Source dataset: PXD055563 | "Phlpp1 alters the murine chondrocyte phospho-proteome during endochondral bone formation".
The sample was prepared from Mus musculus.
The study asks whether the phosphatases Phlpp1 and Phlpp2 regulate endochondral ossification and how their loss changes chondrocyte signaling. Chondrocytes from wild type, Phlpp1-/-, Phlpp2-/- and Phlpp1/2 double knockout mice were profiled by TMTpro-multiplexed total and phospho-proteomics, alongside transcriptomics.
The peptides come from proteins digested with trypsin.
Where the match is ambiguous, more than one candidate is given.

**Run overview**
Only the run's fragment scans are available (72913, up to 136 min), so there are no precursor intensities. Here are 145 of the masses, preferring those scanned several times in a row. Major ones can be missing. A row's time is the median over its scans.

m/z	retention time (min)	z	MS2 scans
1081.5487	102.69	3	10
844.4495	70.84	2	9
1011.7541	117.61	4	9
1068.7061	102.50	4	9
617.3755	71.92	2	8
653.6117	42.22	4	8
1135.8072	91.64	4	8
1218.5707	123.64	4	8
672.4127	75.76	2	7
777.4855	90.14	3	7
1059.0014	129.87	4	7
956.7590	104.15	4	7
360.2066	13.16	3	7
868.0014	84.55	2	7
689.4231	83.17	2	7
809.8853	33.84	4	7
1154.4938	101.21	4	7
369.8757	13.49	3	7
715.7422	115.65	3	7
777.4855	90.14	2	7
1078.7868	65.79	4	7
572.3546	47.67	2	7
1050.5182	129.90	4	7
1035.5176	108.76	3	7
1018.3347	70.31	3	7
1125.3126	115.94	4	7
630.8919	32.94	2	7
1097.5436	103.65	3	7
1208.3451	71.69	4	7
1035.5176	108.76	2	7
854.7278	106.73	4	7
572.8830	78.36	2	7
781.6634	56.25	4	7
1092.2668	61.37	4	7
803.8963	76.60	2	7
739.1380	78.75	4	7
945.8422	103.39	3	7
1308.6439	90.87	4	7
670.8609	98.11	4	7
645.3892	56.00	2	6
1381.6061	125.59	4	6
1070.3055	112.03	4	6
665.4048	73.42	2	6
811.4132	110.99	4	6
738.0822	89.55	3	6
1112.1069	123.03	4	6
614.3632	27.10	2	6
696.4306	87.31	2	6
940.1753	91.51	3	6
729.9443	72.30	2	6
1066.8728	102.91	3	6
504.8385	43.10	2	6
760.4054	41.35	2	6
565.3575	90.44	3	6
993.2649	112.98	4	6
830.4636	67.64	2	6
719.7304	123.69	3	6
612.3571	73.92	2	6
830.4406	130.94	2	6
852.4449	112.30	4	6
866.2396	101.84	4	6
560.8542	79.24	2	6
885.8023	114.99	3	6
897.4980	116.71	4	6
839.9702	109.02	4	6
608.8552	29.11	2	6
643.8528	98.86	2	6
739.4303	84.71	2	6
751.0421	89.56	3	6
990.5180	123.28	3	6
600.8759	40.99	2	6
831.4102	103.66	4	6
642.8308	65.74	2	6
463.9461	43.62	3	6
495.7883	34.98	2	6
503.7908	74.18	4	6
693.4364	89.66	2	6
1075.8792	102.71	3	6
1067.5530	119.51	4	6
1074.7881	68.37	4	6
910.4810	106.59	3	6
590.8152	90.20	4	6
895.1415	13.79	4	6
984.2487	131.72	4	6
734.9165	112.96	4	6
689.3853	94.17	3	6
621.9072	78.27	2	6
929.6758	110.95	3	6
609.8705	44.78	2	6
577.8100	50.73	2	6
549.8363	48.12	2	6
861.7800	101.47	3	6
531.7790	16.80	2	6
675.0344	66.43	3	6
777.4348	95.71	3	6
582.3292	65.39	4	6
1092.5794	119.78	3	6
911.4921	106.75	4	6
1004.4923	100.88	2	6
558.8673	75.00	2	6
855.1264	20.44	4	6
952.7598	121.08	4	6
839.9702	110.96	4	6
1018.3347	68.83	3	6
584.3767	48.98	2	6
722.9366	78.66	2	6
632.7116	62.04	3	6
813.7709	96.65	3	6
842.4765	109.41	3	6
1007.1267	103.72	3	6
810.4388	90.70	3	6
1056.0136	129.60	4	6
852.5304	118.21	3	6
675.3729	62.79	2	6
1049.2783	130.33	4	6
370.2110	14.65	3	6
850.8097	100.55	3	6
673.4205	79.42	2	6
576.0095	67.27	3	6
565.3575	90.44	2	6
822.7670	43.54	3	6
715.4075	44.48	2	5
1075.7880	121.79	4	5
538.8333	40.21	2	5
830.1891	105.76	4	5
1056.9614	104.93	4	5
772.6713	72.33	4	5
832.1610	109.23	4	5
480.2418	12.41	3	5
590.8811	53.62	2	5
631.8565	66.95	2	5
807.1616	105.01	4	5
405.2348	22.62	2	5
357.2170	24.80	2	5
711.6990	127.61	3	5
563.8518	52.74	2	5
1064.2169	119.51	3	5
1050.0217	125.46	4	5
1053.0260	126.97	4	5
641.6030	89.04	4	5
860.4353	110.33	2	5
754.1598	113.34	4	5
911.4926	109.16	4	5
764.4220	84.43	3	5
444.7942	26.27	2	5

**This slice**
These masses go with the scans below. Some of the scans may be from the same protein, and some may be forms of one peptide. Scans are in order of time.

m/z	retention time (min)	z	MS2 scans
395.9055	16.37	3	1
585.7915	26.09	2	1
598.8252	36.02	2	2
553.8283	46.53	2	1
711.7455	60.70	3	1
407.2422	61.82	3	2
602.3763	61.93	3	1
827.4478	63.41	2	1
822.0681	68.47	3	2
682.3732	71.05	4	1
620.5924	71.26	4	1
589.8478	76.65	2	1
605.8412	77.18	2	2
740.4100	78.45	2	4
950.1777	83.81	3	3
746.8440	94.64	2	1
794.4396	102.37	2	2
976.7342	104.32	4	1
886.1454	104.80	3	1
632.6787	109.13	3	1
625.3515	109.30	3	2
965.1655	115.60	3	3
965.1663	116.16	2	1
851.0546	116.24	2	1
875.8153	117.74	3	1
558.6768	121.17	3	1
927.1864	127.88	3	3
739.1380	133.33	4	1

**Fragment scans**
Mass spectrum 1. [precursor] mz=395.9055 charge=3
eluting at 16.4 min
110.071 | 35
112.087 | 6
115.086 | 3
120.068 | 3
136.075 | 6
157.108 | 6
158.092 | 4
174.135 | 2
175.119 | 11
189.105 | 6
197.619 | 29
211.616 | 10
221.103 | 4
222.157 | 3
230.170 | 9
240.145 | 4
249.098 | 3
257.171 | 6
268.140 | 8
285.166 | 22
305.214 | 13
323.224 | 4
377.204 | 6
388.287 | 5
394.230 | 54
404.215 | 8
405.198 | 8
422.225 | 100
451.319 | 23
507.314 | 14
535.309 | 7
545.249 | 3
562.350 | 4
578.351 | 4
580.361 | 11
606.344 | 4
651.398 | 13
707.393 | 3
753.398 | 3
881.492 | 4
Assignments:
mz,ion
451.319,y1 +K[TMTpro]
580.361,y2 +E
651.398,y3 +A
285.166,b2 +RQ
422.225,b3 +H
211.616,b3 2+
535.309,b4 +I
606.344,b5 +A
562.350,y2-H2O
268.140,b2-NH3
404.215,b3-H2O
405.198,b3-NH3
257.171,a2
394.230,a3
507.314,a4
578.351,a5
110.071,immonium H
112.087,immonium R-NH3
305.214,intact tag
Shortlist:
* RQHIAEK[TMTpro] (confidence 0.98)

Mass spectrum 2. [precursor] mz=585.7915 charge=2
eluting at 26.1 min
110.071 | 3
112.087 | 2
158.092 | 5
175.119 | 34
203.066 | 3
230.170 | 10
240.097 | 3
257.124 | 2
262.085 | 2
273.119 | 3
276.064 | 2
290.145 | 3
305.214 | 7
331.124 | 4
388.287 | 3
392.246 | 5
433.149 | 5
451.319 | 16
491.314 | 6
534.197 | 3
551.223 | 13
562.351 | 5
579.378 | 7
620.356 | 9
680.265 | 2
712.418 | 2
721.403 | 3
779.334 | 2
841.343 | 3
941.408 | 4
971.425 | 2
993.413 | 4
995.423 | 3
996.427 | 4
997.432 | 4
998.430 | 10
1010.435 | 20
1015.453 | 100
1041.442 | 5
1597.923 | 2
Assignments:
mz,ion
175.119,y1 +R
290.145,y2 +D
551.223,y4 +TC[Carbamidomethyl]
680.265,y5 +E
779.334,y6 +V
392.246,b1 +[TMTpro]-S
491.314,b2 +V
620.356,b3 +E
721.403,b4 +T
158.092,y1-NH3
273.119,y2-NH3
433.149,y3-NH3
534.197,y4-NH3
112.087,immonium R-NH3
305.214,intact tag
Shortlist:
* [TMTpro]-SVETC[Carbamidomethyl]DR (confidence 0.99)

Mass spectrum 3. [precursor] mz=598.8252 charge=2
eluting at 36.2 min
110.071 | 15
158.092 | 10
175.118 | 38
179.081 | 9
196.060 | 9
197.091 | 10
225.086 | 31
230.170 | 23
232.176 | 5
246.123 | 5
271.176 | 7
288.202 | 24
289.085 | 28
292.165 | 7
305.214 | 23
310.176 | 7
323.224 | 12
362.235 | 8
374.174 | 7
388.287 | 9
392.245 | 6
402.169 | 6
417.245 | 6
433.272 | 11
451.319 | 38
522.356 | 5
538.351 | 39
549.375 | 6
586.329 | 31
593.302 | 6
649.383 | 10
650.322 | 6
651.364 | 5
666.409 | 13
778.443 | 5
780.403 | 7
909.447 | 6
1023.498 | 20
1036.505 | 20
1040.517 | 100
Assignments:
mz,ion
175.118,y1 +R
288.202,y2 +L
417.245,y3 +E
392.245,b1 +[TMTpro]-S
651.364,b4 +AST
780.403,b5 +E
909.447,b6 +E
158.092,y1-NH3
271.176,y2-NH3
305.214,intact tag
Shortlist:
* [TMTpro]-SASTEELR (confidence 0.99)

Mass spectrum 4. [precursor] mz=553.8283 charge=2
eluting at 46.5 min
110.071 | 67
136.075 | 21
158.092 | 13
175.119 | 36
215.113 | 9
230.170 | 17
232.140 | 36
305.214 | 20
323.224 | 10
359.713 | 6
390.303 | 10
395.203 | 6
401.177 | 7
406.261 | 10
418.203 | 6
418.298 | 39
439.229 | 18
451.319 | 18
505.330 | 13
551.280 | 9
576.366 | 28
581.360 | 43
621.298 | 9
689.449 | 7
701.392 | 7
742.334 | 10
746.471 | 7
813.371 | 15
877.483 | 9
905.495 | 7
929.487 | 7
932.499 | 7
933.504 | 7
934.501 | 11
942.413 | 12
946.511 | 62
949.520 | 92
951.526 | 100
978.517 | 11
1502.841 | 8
Assignments:
mz,ion
175.119,y1 +R
232.140,y2 +G
418.203,y4 +GE
701.392,y7 +VAI
406.261,b1 +[TMTpro]-T
505.330,b2 +V
576.366,b3 +A
689.449,b4 +I
746.471,b5 +G
158.092,y1-NH3
215.113,y2-NH3
401.177,y4-NH3
305.214,intact tag
Shortlist:
* [TMTpro]-TVAIGEGR (confidence 0.99)
Looks chimeric with: [TMTpro]-LYHEATSDTYR [z=3] - y3 439.229, b2 581.360, y6 742.334, y7 813.371, y8 942.413

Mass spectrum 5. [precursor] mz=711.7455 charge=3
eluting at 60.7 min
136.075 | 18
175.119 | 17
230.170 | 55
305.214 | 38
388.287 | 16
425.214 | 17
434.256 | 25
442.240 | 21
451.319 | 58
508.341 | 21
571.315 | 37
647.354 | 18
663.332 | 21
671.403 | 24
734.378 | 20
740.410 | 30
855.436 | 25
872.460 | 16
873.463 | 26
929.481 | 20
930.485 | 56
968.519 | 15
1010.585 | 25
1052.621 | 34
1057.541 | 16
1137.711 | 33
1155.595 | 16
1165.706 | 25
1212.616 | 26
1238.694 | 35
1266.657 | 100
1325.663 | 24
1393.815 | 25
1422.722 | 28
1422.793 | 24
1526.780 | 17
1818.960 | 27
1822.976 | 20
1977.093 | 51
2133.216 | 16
Assignments:
mz,ion
451.319,y1 +K[TMTpro]
740.410,y4 +SSD
855.436,y5 +D
968.519,y6 +I
1052.621,b4
1165.706,b5 +I
1393.815,b7 +ID
1137.711,a5
2133.216,parent
305.214,intact tag
Shortlist:
* [TMTpro]-K[TMTpro]EEGIIDSSDK[TMTpro] (confidence 0.98)

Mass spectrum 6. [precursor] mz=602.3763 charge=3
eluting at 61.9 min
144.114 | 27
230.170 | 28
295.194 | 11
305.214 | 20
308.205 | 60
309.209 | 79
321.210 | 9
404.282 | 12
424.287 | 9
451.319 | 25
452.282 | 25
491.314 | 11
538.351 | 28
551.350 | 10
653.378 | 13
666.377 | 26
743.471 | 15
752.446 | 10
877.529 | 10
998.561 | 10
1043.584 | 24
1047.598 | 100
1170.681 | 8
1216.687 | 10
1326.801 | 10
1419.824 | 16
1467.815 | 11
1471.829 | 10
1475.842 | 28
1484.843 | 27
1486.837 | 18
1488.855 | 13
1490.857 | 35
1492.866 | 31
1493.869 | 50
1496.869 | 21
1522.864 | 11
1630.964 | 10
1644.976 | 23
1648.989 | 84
Assignments:
mz,ion
451.319,y1 +K[TMTpro]
877.529,y5
404.282,b1 +[TMTpro]-V
491.314,b2 +S
743.471,b4-NH3
305.214,intact tag
Shortlist:
* [TMTpro]-VSIRPAPETVK[TMTpro] (confidence 0.90)

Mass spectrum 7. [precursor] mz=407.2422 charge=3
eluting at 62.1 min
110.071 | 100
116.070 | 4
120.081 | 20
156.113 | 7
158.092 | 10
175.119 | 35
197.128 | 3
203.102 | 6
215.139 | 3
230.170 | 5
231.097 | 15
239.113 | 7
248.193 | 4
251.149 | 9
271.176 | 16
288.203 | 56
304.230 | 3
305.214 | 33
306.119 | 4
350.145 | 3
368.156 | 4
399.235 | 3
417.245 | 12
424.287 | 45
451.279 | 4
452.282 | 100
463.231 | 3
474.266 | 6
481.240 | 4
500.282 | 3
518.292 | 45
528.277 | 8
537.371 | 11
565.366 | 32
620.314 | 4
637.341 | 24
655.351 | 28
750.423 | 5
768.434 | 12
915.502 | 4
Assignments:
mz,ion
175.119,y1 +R
288.203,y2 +I
417.245,y3 +E
518.292,y4 +T
655.351,y5 +H
768.434,y6 +L
452.282,b1 +[TMTpro]-F
565.366,b2 +L
158.092,y1-NH3
271.176,y2-NH3
399.235,y3-H2O
500.282,y4-H2O
637.341,y5-H2O
750.423,y6-H2O
424.287,a1
537.371,a2
203.102,int TE-CO
231.097,int TE
239.113,int HT
251.149,int LH
350.145,int HTE-H2O
368.156,int HTE
481.240,int LHTE
110.071,immonium H
120.081,immonium F
305.214,intact tag
Shortlist:
* [TMTpro]-FLHTEIR (confidence 0.99)

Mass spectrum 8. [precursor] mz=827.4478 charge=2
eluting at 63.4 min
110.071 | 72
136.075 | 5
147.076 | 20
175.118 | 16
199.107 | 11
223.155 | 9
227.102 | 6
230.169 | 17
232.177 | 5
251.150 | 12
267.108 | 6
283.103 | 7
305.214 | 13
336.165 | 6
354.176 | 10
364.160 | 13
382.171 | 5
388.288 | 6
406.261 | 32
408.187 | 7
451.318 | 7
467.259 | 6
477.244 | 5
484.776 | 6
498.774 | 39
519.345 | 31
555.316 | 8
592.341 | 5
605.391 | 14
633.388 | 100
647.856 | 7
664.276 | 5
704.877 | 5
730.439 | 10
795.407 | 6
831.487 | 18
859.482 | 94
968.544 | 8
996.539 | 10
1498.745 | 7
Assignments:
mz,ion
147.076,y1 +Q
795.407,y8
406.261,b1 +[TMTpro]-T
519.345,b2 +L
633.388,b3 +N
730.439,b4 +P
859.482,b5 +E
996.539,b6 +H
498.774,b6 2+
555.316,b7 2+ +L
647.856,b9 2+ +GQ
704.877,b11 2+ +GG
605.391,a3
831.487,a5
968.544,a6
199.107,int PE-CO
223.155,int HL-CO
227.102,int PE
251.150,int HL
267.108,int EH
364.160,int PEH
477.244,int PEHL
110.071,immonium H
305.214,intact tag
Shortlist:
* [TMTpro]-TLNPEHLGQGGVQ (confidence 0.99)

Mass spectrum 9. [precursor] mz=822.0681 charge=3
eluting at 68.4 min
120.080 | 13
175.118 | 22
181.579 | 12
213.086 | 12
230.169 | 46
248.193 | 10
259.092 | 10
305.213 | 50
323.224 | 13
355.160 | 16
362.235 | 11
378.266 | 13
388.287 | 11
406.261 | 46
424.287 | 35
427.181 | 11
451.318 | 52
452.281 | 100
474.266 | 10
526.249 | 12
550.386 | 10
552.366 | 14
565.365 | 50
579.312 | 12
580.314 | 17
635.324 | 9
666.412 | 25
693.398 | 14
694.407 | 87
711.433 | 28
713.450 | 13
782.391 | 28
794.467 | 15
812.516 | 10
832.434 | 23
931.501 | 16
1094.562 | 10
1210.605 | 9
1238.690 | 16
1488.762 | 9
Assignments:
mz,ion
451.318,y1 +K[TMTpro]
552.366,y2 +T
1210.605,y8
259.092,b2 +EE
526.249,b5 +VPA
305.213,intact tag
Shortlist:
* EEVPAADLSDQVPDTESETK[TMTpro] (confidence 0.85)
* anything else (confidence 0.15)

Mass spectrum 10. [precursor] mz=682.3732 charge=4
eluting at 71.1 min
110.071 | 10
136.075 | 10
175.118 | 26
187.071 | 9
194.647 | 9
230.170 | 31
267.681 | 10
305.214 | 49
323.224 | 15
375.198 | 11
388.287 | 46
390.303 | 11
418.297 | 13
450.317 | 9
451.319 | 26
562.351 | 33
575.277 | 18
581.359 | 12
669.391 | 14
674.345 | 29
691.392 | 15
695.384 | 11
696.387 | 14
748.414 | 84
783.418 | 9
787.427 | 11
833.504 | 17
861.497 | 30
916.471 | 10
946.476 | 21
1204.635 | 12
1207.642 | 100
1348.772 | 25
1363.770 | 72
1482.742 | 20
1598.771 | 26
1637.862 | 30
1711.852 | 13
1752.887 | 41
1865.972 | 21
Assignments:
mz,ion
175.118,y1 +R
375.198,y3 +AE
575.277,y5 +AE
674.345,y6 +V
787.427,y7 +I
916.471,y8 +E
1348.772,y9 +K[TMTpro]
1637.862,y12 +SSD
1752.887,y13 +D
1865.972,y14 +I
562.351,b2 +[TMTpro]-KE
691.392,b3 +E
748.414,b4 +G
861.497,b5 +I
833.504,a5
305.214,intact tag
Shortlist:
* [TMTpro]-KEEGIIDSSDK[TMTpro]EIVAEAER (confidence 0.55)
* K[TMTpro]EEGIIDSSDK[TMTpro]EIVAEAER (confidence 0.45)
The site of the modification is ambiguous.

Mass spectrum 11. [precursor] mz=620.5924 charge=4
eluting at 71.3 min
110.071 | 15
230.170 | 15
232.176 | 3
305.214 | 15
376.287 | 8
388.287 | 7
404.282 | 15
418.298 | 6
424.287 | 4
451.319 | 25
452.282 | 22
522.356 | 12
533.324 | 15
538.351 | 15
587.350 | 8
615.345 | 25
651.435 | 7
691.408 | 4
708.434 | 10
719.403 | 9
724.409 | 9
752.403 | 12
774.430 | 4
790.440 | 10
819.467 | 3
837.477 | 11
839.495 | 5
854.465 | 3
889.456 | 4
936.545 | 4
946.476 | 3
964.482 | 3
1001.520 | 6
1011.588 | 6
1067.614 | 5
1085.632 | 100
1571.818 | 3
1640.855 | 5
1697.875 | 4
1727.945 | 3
Assignments:
mz,ion
451.319,y1 +K[TMTpro]
538.351,y2 +S
651.435,y3 +L
839.495,y5 +GM
1727.945,y10
452.282,b1 +[TMTpro]-F
615.345,b2 +Y
752.403,b3 +H
964.482,b5 +PD
1640.855,b8 +K[TMTpro]ED
1697.875,b9 +G
946.476,b5-H2O
424.287,a1
587.350,a2
724.409,a3
774.430,int PDK[TMTpro]E
889.456,int PDK[TMTpro]ED
110.071,immonium H
305.214,intact tag
Shortlist:
* [TMTpro]-FYHPDK[TMTpro]EDGMLSK[TMTpro] (confidence 0.98)

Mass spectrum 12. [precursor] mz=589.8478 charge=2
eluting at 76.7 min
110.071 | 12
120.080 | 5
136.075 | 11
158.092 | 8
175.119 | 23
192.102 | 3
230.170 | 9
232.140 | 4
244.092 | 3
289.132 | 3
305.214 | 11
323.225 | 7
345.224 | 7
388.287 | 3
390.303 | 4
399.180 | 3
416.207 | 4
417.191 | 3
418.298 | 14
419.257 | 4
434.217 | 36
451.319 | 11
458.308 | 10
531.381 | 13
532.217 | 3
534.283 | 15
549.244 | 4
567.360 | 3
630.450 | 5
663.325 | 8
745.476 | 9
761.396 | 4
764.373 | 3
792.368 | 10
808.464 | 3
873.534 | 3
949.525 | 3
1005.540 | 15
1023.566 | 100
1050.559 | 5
Assignments:
mz,ion
175.119,y1 +R
434.217,y3 +QM
549.244,y4 +D
761.396,y6 +LV
418.298,b1 +[TMTpro]-L
531.381,b2 +L
630.450,b3 +V
745.476,b4 +D
873.534,b5 +Q
158.092,y1-NH3
289.132,y2-NH3
416.207,y3-H2O
417.191,y3-NH3
532.217,y4-NH3
390.303,a1
305.214,intact tag
Shortlist:
* [TMTpro]-LLVDQMR (confidence 0.99)

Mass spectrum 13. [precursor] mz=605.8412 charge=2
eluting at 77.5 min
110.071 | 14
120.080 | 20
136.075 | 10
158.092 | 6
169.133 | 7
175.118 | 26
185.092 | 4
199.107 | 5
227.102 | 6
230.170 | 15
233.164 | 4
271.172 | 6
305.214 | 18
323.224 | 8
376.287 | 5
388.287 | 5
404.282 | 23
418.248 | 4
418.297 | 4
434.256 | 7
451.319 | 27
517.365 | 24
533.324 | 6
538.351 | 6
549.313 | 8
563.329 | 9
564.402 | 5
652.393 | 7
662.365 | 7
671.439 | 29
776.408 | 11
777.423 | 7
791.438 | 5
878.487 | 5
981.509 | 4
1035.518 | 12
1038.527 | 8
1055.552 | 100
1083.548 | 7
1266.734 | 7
Assignments:
mz,ion
175.118,y1 +R
549.313,y4 +NFL
777.423,y6 +VE
434.256,b1 +[TMTpro]-E
533.324,b2 +V
662.365,b3 +E
776.408,b4 +N
158.092,y1-NH3
418.248,y3-NH3
120.080,immonium F
305.214,intact tag
Shortlist:
* [TMTpro]-EVENFLR (confidence 0.98)

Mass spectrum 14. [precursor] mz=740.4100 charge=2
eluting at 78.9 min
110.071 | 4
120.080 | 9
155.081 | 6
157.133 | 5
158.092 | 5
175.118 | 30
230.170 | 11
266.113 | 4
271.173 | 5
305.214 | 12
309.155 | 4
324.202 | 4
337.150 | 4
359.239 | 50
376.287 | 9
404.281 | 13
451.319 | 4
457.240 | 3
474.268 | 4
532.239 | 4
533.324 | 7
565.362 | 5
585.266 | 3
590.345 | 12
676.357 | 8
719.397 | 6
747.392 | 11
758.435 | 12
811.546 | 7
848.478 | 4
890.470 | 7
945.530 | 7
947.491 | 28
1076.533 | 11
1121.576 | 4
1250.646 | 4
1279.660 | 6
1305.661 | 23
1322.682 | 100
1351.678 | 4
Assignments:
mz,ion
175.118,y1 +R
359.239,y3 +AI
474.268,y4 +D
890.470,y8
947.491,y9 +G
1076.533,y10 +E
404.281,b1 +[TMTpro]-V
533.324,b2 +E
590.345,b3 +G
758.435,b5 +PA
1121.576,b8 +FTD
158.092,y1-NH3
271.173,y2-NH3
457.240,y4-NH3
376.287,a1
155.081,int GP
532.239,int PAFTD
120.080,immonium F
305.214,intact tag
Shortlist:
* [TMTpro]-VEGPAFTDAIR (confidence 0.99)

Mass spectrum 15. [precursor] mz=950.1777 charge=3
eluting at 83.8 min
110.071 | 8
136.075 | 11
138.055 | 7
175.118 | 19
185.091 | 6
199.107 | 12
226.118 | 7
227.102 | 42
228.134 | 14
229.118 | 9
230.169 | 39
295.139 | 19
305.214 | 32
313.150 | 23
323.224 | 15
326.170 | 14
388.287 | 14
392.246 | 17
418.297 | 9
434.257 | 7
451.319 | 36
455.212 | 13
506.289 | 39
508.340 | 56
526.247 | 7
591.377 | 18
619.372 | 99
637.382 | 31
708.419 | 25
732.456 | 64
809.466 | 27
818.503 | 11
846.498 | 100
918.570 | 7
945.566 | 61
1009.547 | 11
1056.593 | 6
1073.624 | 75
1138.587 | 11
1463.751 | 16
Assignments:
mz,ion
451.319,y1 +K[TMTpro]
508.340,y2 +G
637.382,y3 +E
708.419,y4 +A
809.466,y5 +T
1009.547,y7 +AE
1138.587,y8 +E
1463.751,y11 +PEV
392.246,b1 +[TMTpro]-S
506.289,b3 +GG
619.372,b4 +L
732.456,b5 +L
846.498,b6 +N
945.566,b7 +V
1073.624,b8 +Q
1056.593,b8-NH3
591.377,a4
818.503,a6
185.091,int PS
199.107,int PE-CO
226.118,int QP
227.102,int PE
228.134,int LN
229.118,int EV
295.139,int QPS-H2O
313.150,int QPS
326.170,int PEV
455.212,int PEVE
526.247,int PEVEA
305.214,intact tag
Shortlist:
* [TMTpro]-SGGLLNVQPSQPEVEAETAEGK[TMTpro] (confidence 0.99)

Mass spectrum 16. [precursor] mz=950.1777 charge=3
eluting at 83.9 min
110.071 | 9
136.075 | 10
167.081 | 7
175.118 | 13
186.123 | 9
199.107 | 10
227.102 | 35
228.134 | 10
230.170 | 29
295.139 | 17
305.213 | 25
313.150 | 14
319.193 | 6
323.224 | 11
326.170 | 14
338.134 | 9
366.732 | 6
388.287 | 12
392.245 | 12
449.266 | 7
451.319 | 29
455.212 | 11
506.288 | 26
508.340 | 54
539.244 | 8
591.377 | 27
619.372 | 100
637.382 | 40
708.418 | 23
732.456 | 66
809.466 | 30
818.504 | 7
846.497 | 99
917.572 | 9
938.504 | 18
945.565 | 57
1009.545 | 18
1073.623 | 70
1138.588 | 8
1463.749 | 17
The same precursor as scan 15 and at about the same time. The peaks in common include that scan's y1, y2, y3, y4, y5, y7, y8 and y11.
Assignments:
mz,ion
451.319,y1 +K[TMTpro]
508.340,y2 +G
637.382,y3 +E
319.193,y3 2+
708.418,y4 +A
809.466,y5 +T
938.504,y6 +E
1009.545,y7 +A
1138.588,y8 +E
1463.749,y11 +PEV
392.245,b1 +[TMTpro]-S
449.266,b2 +G
506.288,b3 +G
619.372,b4 +L
732.456,b5 +L
846.497,b6 +N
945.565,b7 +V
1073.623,b8 +Q
591.377,a4
818.504,a6
917.572,a7
199.107,int PE-CO
227.102,int PE
228.134,int LN
295.139,int QPS-H2O
313.150,int QPS
326.170,int PEV
455.212,int PEVE
539.244,int PSQPE
305.213,intact tag
Shortlist:
* [TMTpro]-SGGLLNVQPSQPEVEAETAEGK[TMTpro] (confidence 0.99)

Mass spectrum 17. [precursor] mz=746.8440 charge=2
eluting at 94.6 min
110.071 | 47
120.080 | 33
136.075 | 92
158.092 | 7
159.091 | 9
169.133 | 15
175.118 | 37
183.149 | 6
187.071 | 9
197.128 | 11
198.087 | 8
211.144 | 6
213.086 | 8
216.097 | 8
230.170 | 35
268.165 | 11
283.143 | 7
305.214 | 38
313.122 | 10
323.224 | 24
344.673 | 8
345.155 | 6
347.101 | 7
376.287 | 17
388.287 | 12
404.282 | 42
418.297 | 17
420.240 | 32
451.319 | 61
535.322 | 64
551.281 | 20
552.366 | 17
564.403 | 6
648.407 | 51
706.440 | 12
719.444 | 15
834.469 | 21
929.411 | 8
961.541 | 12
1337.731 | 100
Assignments:
mz,ion
313.122,y2 +YM
404.282,b1 +[TMTpro]-V
535.322,b2 +M
648.407,b3 +I
719.444,b4 +A
834.469,b5 +D
376.287,a1
347.101,int ADC[Carbamidomethyl]
136.075,immonium Y
305.214,intact tag
Shortlist:
* [TMTpro]-VMIADC[Carbamidomethyl]GEYM (confidence 0.99)

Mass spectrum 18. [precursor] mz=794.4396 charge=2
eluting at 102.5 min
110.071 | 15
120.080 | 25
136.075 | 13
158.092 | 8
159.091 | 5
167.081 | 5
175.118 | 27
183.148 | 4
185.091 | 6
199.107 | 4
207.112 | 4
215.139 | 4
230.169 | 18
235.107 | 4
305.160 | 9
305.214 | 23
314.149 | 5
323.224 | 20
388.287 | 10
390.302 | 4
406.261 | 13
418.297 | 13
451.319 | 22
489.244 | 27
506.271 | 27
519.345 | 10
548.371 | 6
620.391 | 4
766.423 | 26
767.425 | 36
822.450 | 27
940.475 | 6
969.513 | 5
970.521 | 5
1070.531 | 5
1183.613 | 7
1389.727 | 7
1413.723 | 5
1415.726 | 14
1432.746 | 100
Assignments:
mz,ion
175.118,y1 +R
506.271,y4 +PSF
766.423,y6 +FI
406.261,b1 +[TMTpro]-T
519.345,b2 +I
620.391,b3 +T
822.450,b5 +SD
969.513,b6 +F
158.092,y1-NH3
305.160,y2-NH3
489.244,y4-NH3
120.080,immonium F
305.214,intact tag
970.521,b6 13C
Shortlist:
* [TMTpro]-TITSDFIPSFR (confidence 0.99)

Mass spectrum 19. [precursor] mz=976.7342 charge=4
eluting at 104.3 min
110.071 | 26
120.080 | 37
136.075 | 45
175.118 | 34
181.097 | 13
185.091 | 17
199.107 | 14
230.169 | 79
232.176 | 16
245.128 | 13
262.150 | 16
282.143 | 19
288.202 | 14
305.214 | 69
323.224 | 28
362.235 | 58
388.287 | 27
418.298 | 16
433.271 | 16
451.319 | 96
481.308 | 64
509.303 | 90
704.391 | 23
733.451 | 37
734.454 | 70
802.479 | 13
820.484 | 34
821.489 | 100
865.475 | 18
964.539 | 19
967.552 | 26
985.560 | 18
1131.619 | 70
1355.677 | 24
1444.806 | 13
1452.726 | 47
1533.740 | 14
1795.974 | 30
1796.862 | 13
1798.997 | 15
Assignments:
mz,ion
175.118,y1 +R
288.202,y2 +L
704.391,y6
1355.677,y13
1452.726,y14 +P
433.271,b1 +[TMTpro]-Q
865.475,b5
964.539,b6 +V
120.080,immonium F
305.214,intact tag
Shortlist:
* [TMTpro]-QVM[Oxidation]SVVQDEESGLPFEAGVEPPSPASPDSVTELR (confidence 0.60)
* anything else (confidence 0.40)

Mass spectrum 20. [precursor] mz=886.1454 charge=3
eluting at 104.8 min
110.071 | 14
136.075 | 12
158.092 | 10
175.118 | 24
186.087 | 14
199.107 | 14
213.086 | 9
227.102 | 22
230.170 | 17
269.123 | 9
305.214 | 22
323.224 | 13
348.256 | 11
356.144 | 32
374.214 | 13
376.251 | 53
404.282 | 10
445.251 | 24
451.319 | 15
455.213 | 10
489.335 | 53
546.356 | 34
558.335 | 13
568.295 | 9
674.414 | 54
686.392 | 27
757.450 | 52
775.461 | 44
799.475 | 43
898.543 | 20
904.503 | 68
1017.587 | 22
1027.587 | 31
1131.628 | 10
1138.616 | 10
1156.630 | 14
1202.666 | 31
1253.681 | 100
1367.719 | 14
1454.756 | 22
Assignments:
mz,ion
175.118,y1 +R
374.214,y3 +AQ
445.251,y4 +A
558.335,y5 +L
686.392,y6 +Q
799.475,y7 +L
898.543,y8 +V
1027.587,y9 +E
1156.630,y10 +E
1253.681,y11 +P
1367.719,y12 +N
1454.756,y13 +S
376.251,b1 +[TMTpro]-A
489.335,b2 +I
546.356,b3 +G
674.414,b4 +Q
775.461,b5 +T
904.503,b6 +E
1017.587,b7 +L
1131.628,b8 +N
1202.666,b9 +A
158.092,y1-NH3
1138.616,y10-H2O
757.450,b5-H2O
348.256,a1
186.087,int GQ
199.107,int PE-CO
227.102,int PE
356.144,int PEE
455.213,int PEEV
568.295,int PEEVL
305.214,intact tag
Shortlist:
* [TMTpro]-AIGQTELNASNPEEVLQLAAQR (confidence 0.99)

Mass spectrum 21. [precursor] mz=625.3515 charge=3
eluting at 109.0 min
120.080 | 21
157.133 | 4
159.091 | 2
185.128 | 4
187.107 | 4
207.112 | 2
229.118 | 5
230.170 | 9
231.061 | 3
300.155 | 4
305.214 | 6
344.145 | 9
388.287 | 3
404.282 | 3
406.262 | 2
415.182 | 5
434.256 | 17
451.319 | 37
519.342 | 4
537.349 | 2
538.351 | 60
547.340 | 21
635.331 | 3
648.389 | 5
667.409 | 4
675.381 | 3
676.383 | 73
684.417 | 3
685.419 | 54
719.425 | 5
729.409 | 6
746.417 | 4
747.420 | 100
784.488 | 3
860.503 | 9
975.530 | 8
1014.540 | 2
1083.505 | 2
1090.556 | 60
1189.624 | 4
Assignments:
mz,ion
451.319,y1 +K[TMTpro]
538.351,y2 +S
685.419,y3 +F
784.488,y4 +V
1014.540,y6 +DD
434.256,b1 +[TMTpro]-E
547.340,b2 +L
676.383,b3 +E
747.420,b4 +A
860.503,b5 +L
975.530,b6 +D
1090.556,b7 +D
1189.624,b8 +V
667.409,y3-H2O
729.409,b4-H2O
406.262,a1
519.342,a2
648.389,a3
719.425,a4
157.133,int AL-CO
185.128,int AL
229.118,int LD
231.061,int DD
300.155,int ALD
344.145,int LDD
415.182,int ALDD
120.080,immonium F
305.214,intact tag
Shortlist:
* [TMTpro]-ELEALDDVFSK[TMTpro] (confidence 0.99)

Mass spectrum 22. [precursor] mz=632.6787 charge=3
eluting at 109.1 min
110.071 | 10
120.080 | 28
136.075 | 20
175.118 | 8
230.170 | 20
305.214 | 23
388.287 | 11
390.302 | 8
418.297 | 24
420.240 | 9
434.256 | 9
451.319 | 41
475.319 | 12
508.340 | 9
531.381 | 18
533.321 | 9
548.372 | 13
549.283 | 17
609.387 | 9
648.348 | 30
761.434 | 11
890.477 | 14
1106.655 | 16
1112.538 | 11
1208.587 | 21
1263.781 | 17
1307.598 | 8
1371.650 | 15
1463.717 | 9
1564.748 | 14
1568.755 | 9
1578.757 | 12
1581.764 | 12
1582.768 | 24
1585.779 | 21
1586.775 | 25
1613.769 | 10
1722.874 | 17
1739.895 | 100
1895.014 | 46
Assignments:
mz,ion
175.118,y1 +R
420.240,b1 +[TMTpro]-D
549.283,b2 +E
761.434,b4 +LV
890.477,b5 +E
136.075,immonium Y
305.214,intact tag
Shortlist:
* [TMTpro]-DELVEYVREQRR (confidence 0.75)
* anything else (confidence 0.25)

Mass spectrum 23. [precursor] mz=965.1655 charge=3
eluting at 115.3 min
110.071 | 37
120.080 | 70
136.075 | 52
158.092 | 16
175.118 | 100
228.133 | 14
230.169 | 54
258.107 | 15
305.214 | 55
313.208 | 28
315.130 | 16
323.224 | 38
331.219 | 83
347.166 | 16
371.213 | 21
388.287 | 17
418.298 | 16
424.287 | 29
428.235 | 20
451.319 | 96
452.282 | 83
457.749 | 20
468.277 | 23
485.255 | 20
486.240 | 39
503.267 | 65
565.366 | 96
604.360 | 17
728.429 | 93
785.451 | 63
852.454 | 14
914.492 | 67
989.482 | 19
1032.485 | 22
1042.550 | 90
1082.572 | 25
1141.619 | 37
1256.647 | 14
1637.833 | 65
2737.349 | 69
Assignments:
mz,ion
175.118,y1 +R
331.219,y2 +R
503.267,y4 +GD
1637.833,y15
452.282,b1 +[TMTpro]-F
565.366,b2 +L
728.429,b3 +Y
785.451,b4 +G
914.492,b5 +E
1042.550,b6 +Q
1141.619,b7 +V
1256.647,b8 +D
158.092,y1-NH3
313.208,y2-H2O
428.235,y3-H2O
485.255,y4-H2O
486.240,y4-NH3
1032.485,y9-NH3
424.287,a1
228.133,int QV
258.107,int EQ
315.130,int GEQ
120.080,immonium F
136.075,immonium Y
305.214,intact tag
Shortlist:
* [TMTpro]-FLYGEQVDGTAFVIFGVQDGDRR (confidence 0.99)

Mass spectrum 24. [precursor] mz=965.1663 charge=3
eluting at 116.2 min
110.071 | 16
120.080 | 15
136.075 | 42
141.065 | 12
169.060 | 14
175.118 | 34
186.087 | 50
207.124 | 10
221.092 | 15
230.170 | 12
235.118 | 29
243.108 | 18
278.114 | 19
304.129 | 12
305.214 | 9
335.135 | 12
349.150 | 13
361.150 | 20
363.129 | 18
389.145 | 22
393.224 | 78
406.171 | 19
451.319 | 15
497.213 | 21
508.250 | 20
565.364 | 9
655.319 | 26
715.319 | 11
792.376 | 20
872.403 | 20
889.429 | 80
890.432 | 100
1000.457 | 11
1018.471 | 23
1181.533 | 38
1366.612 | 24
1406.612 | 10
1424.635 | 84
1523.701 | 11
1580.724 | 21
Assignments:
mz,ion
175.118,y1 +R
565.364,b2 +[TMTpro]-FL
120.080,immonium F
136.075,immonium Y
305.214,intact tag
Shortlist:
* [TMTpro]-FLYGEQVDGTAFVIFGVQDGDRR (confidence 0.60)
* [TMTpro]-ERLAC[Carbamidomethyl]MEEFQK[TMTpro]AVELM[Oxidation]ER (confidence 0.10)
* anything else (confidence 0.30)
More than one sequence is compatible with the scan.

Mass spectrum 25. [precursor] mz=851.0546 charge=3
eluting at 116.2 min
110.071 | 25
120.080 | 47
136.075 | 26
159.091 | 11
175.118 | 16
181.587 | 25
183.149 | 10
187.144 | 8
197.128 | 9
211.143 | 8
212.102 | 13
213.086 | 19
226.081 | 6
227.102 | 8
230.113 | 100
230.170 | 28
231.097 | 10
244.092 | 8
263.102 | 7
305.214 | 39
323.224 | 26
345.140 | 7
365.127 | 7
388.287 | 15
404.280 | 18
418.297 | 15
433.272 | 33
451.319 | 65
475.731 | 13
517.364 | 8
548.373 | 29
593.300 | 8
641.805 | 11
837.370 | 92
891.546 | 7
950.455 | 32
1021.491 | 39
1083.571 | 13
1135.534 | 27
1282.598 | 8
Assignments:
mz,ion
230.113,y2 +PN
433.272,b1 +[TMTpro]-Q
593.300,b2 +C[Carbamidomethyl]
837.370,b4 +ED
950.455,b5 +L
1021.491,b6 +A
1135.534,b7 +N
1282.598,b8 +F
212.102,y2-H2O
213.086,y2-NH3
226.081,int EN-H2O
231.097,int TE
244.092,int EN
345.140,int TEN
365.127,int FGC[Carbamidomethyl]
120.080,immonium F
305.214,intact tag
Shortlist:
* [TMTpro]-QC[Carbamidomethyl]EDLANFTENMVVFGC[Carbamidomethyl]PN selected as M+2 (confidence 0.90)

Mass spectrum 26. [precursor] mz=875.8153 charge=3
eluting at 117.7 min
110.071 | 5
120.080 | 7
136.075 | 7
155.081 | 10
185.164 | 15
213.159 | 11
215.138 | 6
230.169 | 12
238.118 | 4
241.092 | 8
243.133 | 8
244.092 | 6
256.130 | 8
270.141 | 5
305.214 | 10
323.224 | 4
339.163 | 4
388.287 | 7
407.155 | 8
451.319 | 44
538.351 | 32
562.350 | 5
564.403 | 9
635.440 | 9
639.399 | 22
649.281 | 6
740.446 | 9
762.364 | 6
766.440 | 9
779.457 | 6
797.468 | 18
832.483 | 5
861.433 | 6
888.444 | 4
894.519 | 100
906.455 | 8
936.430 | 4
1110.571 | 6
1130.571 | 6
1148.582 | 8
Assignments:
mz,ion
451.319,y1 +K[TMTpro]
538.351,y2 +S
639.399,y3 +T
740.446,y4 +T
797.468,y5 +G
894.519,y6 +P
213.159,b2 +VL
906.455,b8
1148.582,b10 +LE
779.457,y5-H2O
888.444,b8-H2O
1130.571,b10-H2O
185.164,a2
155.081,int PG
215.138,int LT
238.118,int PGT-H2O
243.133,int LE
244.092,int DQ
256.130,int PGT
407.155,int DQY
136.075,immonium Y
305.214,intact tag
Shortlist:
* VLTSVDQYLELVGNSLPGTTSK[TMTpro] (confidence 0.90)

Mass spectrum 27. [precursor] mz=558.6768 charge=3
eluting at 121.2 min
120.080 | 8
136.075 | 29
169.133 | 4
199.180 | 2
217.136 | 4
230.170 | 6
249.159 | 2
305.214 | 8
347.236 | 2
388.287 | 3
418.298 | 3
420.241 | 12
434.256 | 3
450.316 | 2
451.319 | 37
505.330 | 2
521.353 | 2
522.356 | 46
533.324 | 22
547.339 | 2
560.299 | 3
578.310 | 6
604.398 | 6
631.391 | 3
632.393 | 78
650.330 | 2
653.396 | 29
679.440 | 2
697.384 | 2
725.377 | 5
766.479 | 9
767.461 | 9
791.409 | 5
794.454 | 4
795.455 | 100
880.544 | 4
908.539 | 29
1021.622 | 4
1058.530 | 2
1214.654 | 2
Assignments:
mz,ion
451.319,y1 +K[TMTpro]
522.356,y2 +A
653.396,y3 +M
766.479,y4 +L
420.241,b1 +[TMTpro]-D
533.324,b2 +L
632.393,b3 +V
795.455,b4 +Y
908.539,b5 +I
1021.622,b6 +L
505.330,a2
604.398,a3
767.461,a4
880.544,a5
136.075,immonium Y
305.214,intact tag
Shortlist:
* [TMTpro]-DLVYILMAK[TMTpro] (confidence 0.99)

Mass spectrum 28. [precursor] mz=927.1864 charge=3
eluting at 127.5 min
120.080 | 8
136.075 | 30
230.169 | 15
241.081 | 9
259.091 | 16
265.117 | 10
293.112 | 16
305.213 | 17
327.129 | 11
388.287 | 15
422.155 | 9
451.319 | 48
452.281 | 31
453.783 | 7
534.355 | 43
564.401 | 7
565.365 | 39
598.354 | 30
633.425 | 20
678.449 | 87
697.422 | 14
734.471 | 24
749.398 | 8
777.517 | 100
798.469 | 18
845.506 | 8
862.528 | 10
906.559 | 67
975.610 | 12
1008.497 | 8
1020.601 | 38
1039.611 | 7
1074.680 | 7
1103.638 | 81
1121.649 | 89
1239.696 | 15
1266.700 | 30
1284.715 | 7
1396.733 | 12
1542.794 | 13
Assignments:
mz,ion
451.319,y1 +K[TMTpro]
598.354,y2 +M[Oxidation]
697.422,y3 +V
798.469,y4 +T
1039.611,y6 +LQ
452.281,b1 +[TMTpro]-F
565.365,b2 +I
678.449,b3 +L
777.517,b4 +V
906.559,b5 +E
1020.601,b6 +N
1121.649,b7 +T
1284.715,b8 +Y
1542.794,b10 +EE
534.355,y2-CH4SO
633.425,y3-CH4SO
734.471,y4-CH4SO
862.528,y5-CH4SO
975.610,y6-CH4SO
1074.680,y7-CH4SO
1103.638,b7-H2O
1266.700,b8-H2O
1396.733,b9-NH3
241.081,int EE-H2O
259.091,int EE
265.117,int TY
293.112,int YE
422.155,int YEE
120.080,immonium F
136.075,immonium Y
305.213,intact tag
Shortlist:
* [TMTpro]-FILVENTYEEVVLQTVM[Oxidation]K[TMTpro] (confidence 0.99)

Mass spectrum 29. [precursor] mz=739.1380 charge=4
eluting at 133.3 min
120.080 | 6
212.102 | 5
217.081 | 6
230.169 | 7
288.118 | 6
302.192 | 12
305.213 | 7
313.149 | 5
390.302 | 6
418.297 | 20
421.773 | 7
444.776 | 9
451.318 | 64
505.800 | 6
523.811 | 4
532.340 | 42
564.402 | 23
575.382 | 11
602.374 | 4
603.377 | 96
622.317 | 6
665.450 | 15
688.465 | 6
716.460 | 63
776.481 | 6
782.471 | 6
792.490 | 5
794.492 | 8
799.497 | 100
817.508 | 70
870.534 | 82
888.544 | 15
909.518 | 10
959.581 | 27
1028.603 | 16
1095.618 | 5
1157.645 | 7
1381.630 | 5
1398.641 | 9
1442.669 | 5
Assignments:
mz,ion
959.581,y8
523.811,y9 2+ +S
418.297,b1 +[TMTpro]-L
799.497,b4 +MLH
1028.603,y9-H2O
1157.645,y10-H2O
390.302,a1
305.213,intact tag
Shortlist:
* [TMTpro]-LMLHMHVDRDPQ[Deamidated]ESVVPVRYAR (confidence 0.20)
* [TMTpro]-LMLHMHVDRDPQESVVPVRYAR selected as M+1 (confidence 0.10)
* anything else (confidence 0.70)
Deamidation and a 13C precursor both add about 1 Da.

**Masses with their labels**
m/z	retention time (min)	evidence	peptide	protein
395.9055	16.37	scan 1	RQHIAEK[TMTpro]	Niban2
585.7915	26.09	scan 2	[TMTpro]-SVETC[Carbamidomethyl]DR	Kank1
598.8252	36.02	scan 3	[TMTpro]-SASTEELR	Kank1
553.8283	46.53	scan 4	[TMTpro]-TVAIGEGR	Kank1
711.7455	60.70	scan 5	[TMTpro]-K[TMTpro]EEGIIDSSDK[TMTpro]	Eif5
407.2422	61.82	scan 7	[TMTpro]-FLHTEIR	Pitrm1
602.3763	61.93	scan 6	[TMTpro]-VSIRPAPETVK[TMTpro]	C3 of Bos taurus, a contaminant
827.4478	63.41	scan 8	[TMTpro]-TLNPEHLGQGGVQ	C3 of Bos taurus, a contaminant
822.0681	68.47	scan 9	EEVPAADLSDQVPDTESETK[TMTpro]	C3 of Bos taurus, a contaminant
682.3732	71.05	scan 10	[TMTpro]-KEEGIIDSSDK[TMTpro]EIVAEAER (site uncertain)	Eif5
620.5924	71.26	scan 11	[TMTpro]-FYHPDK[TMTpro]EDGMLSK[TMTpro]	C3 of Bos taurus, a contaminant
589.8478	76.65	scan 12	[TMTpro]-LLVDQMR	Ints8
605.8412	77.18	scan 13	[TMTpro]-EVENFLR	Pitrm1
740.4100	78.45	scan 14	[TMTpro]-VEGPAFTDAIR	Niban2
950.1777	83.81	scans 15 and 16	[TMTpro]-SGGLLNVQPSQPEVEAETAEGK[TMTpro]	Kank1
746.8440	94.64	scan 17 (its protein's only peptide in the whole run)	[TMTpro]-VMIADC[Carbamidomethyl]GEYM	Ppie (rests on one peptide)
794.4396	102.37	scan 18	[TMTpro]-TITSDFIPSFR	C3 of Bos taurus, a contaminant
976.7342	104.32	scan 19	[TMTpro]-QVM[Oxidation]SVVQDEESGLPFEAGVEPPSPASPDSVTELR (uncertain)	Niban2, if the peptide is right
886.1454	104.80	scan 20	[TMTpro]-AIGQTELNASNPEEVLQLAAQR	Ints8
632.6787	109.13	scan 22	[TMTpro]-DELVEYVREQRR (uncertain)	-
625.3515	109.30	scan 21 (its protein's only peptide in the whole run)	[TMTpro]-ELEALDDVFSK[TMTpro]	Nenf (rests on one peptide)
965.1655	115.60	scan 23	[TMTpro]-FLYGEQVDGTAFVIFGVQDGDRR	C3 of Bos taurus, a contaminant
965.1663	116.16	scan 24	[TMTpro]-FLYGEQVDGTAFVIFGVQDGDRR (uncertain)	C3 of Bos taurus, a contaminant, if the peptide is right
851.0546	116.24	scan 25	[TMTpro]-QC[Carbamidomethyl]EDLANFTENMVVFGC[Carbamidomethyl]PN selected as M+2	C3 of Bos taurus, a contaminant
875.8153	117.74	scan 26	VLTSVDQYLELVGNSLPGTTSK[TMTpro]	Niban2
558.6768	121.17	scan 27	[TMTpro]-DLVYILMAK[TMTpro]	Ints8
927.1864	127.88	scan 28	[TMTpro]-FILVENTYEEVVLQTVM[Oxidation]K[TMTpro]	Niban2
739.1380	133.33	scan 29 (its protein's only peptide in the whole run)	[TMTpro]-LMLHMHVDRDPQ[Deamidated]ESVVPVRYAR (only a guess)	Itpr2, if the peptide is right (rests on one peptide)

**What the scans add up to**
- Scans 1, 14, 26 and 28: 4 peptides of Protein Niban 2 (Niban2, Q8R1F1). These scans cover residues 14-20, 124-145, 204-214 and 530-547 of its 749 residues. Scan 19 may belong here too.
- Scans 2, 3, 4, 15 and 16: 4 peptides of KN motif and ankyrin repeat domains 1 (Kank1, E9Q238). These scans cover residues 590-596, 721-728, 885-892 and 920-941 of its 1360 residues.
- Scans 5 and 10: 2 peptides of Eukaryotic translation initiation factor 5 (Eif5, P59325). These scans cover residues 249-267 of its 429 residues.
- Scans 6, 8, 9, 11, 18, 23 and 25: 7 peptides of Complement C3 (C3, Q2UVX4, Bos taurus), a common contaminant. These scans cover residues 258-280, 518-528, 945-957, 959-978, 1364-1374, 1490-1502 and 1643-1661 of its 1661 residues. Scan 24 may belong here too.
- Scans 7 and 13: 2 peptides of Presequence protease, mitochondrial (Pitrm1, Q8K411). These scans cover residues 795-801 and 893-899 of its 1036 residues.
- Scans 12, 20 and 27: 3 peptides of Integrator complex subunit 8 (Ints8, Q80V86). These scans cover residues 476-482, 568-576 and 960-981 of its 995 residues.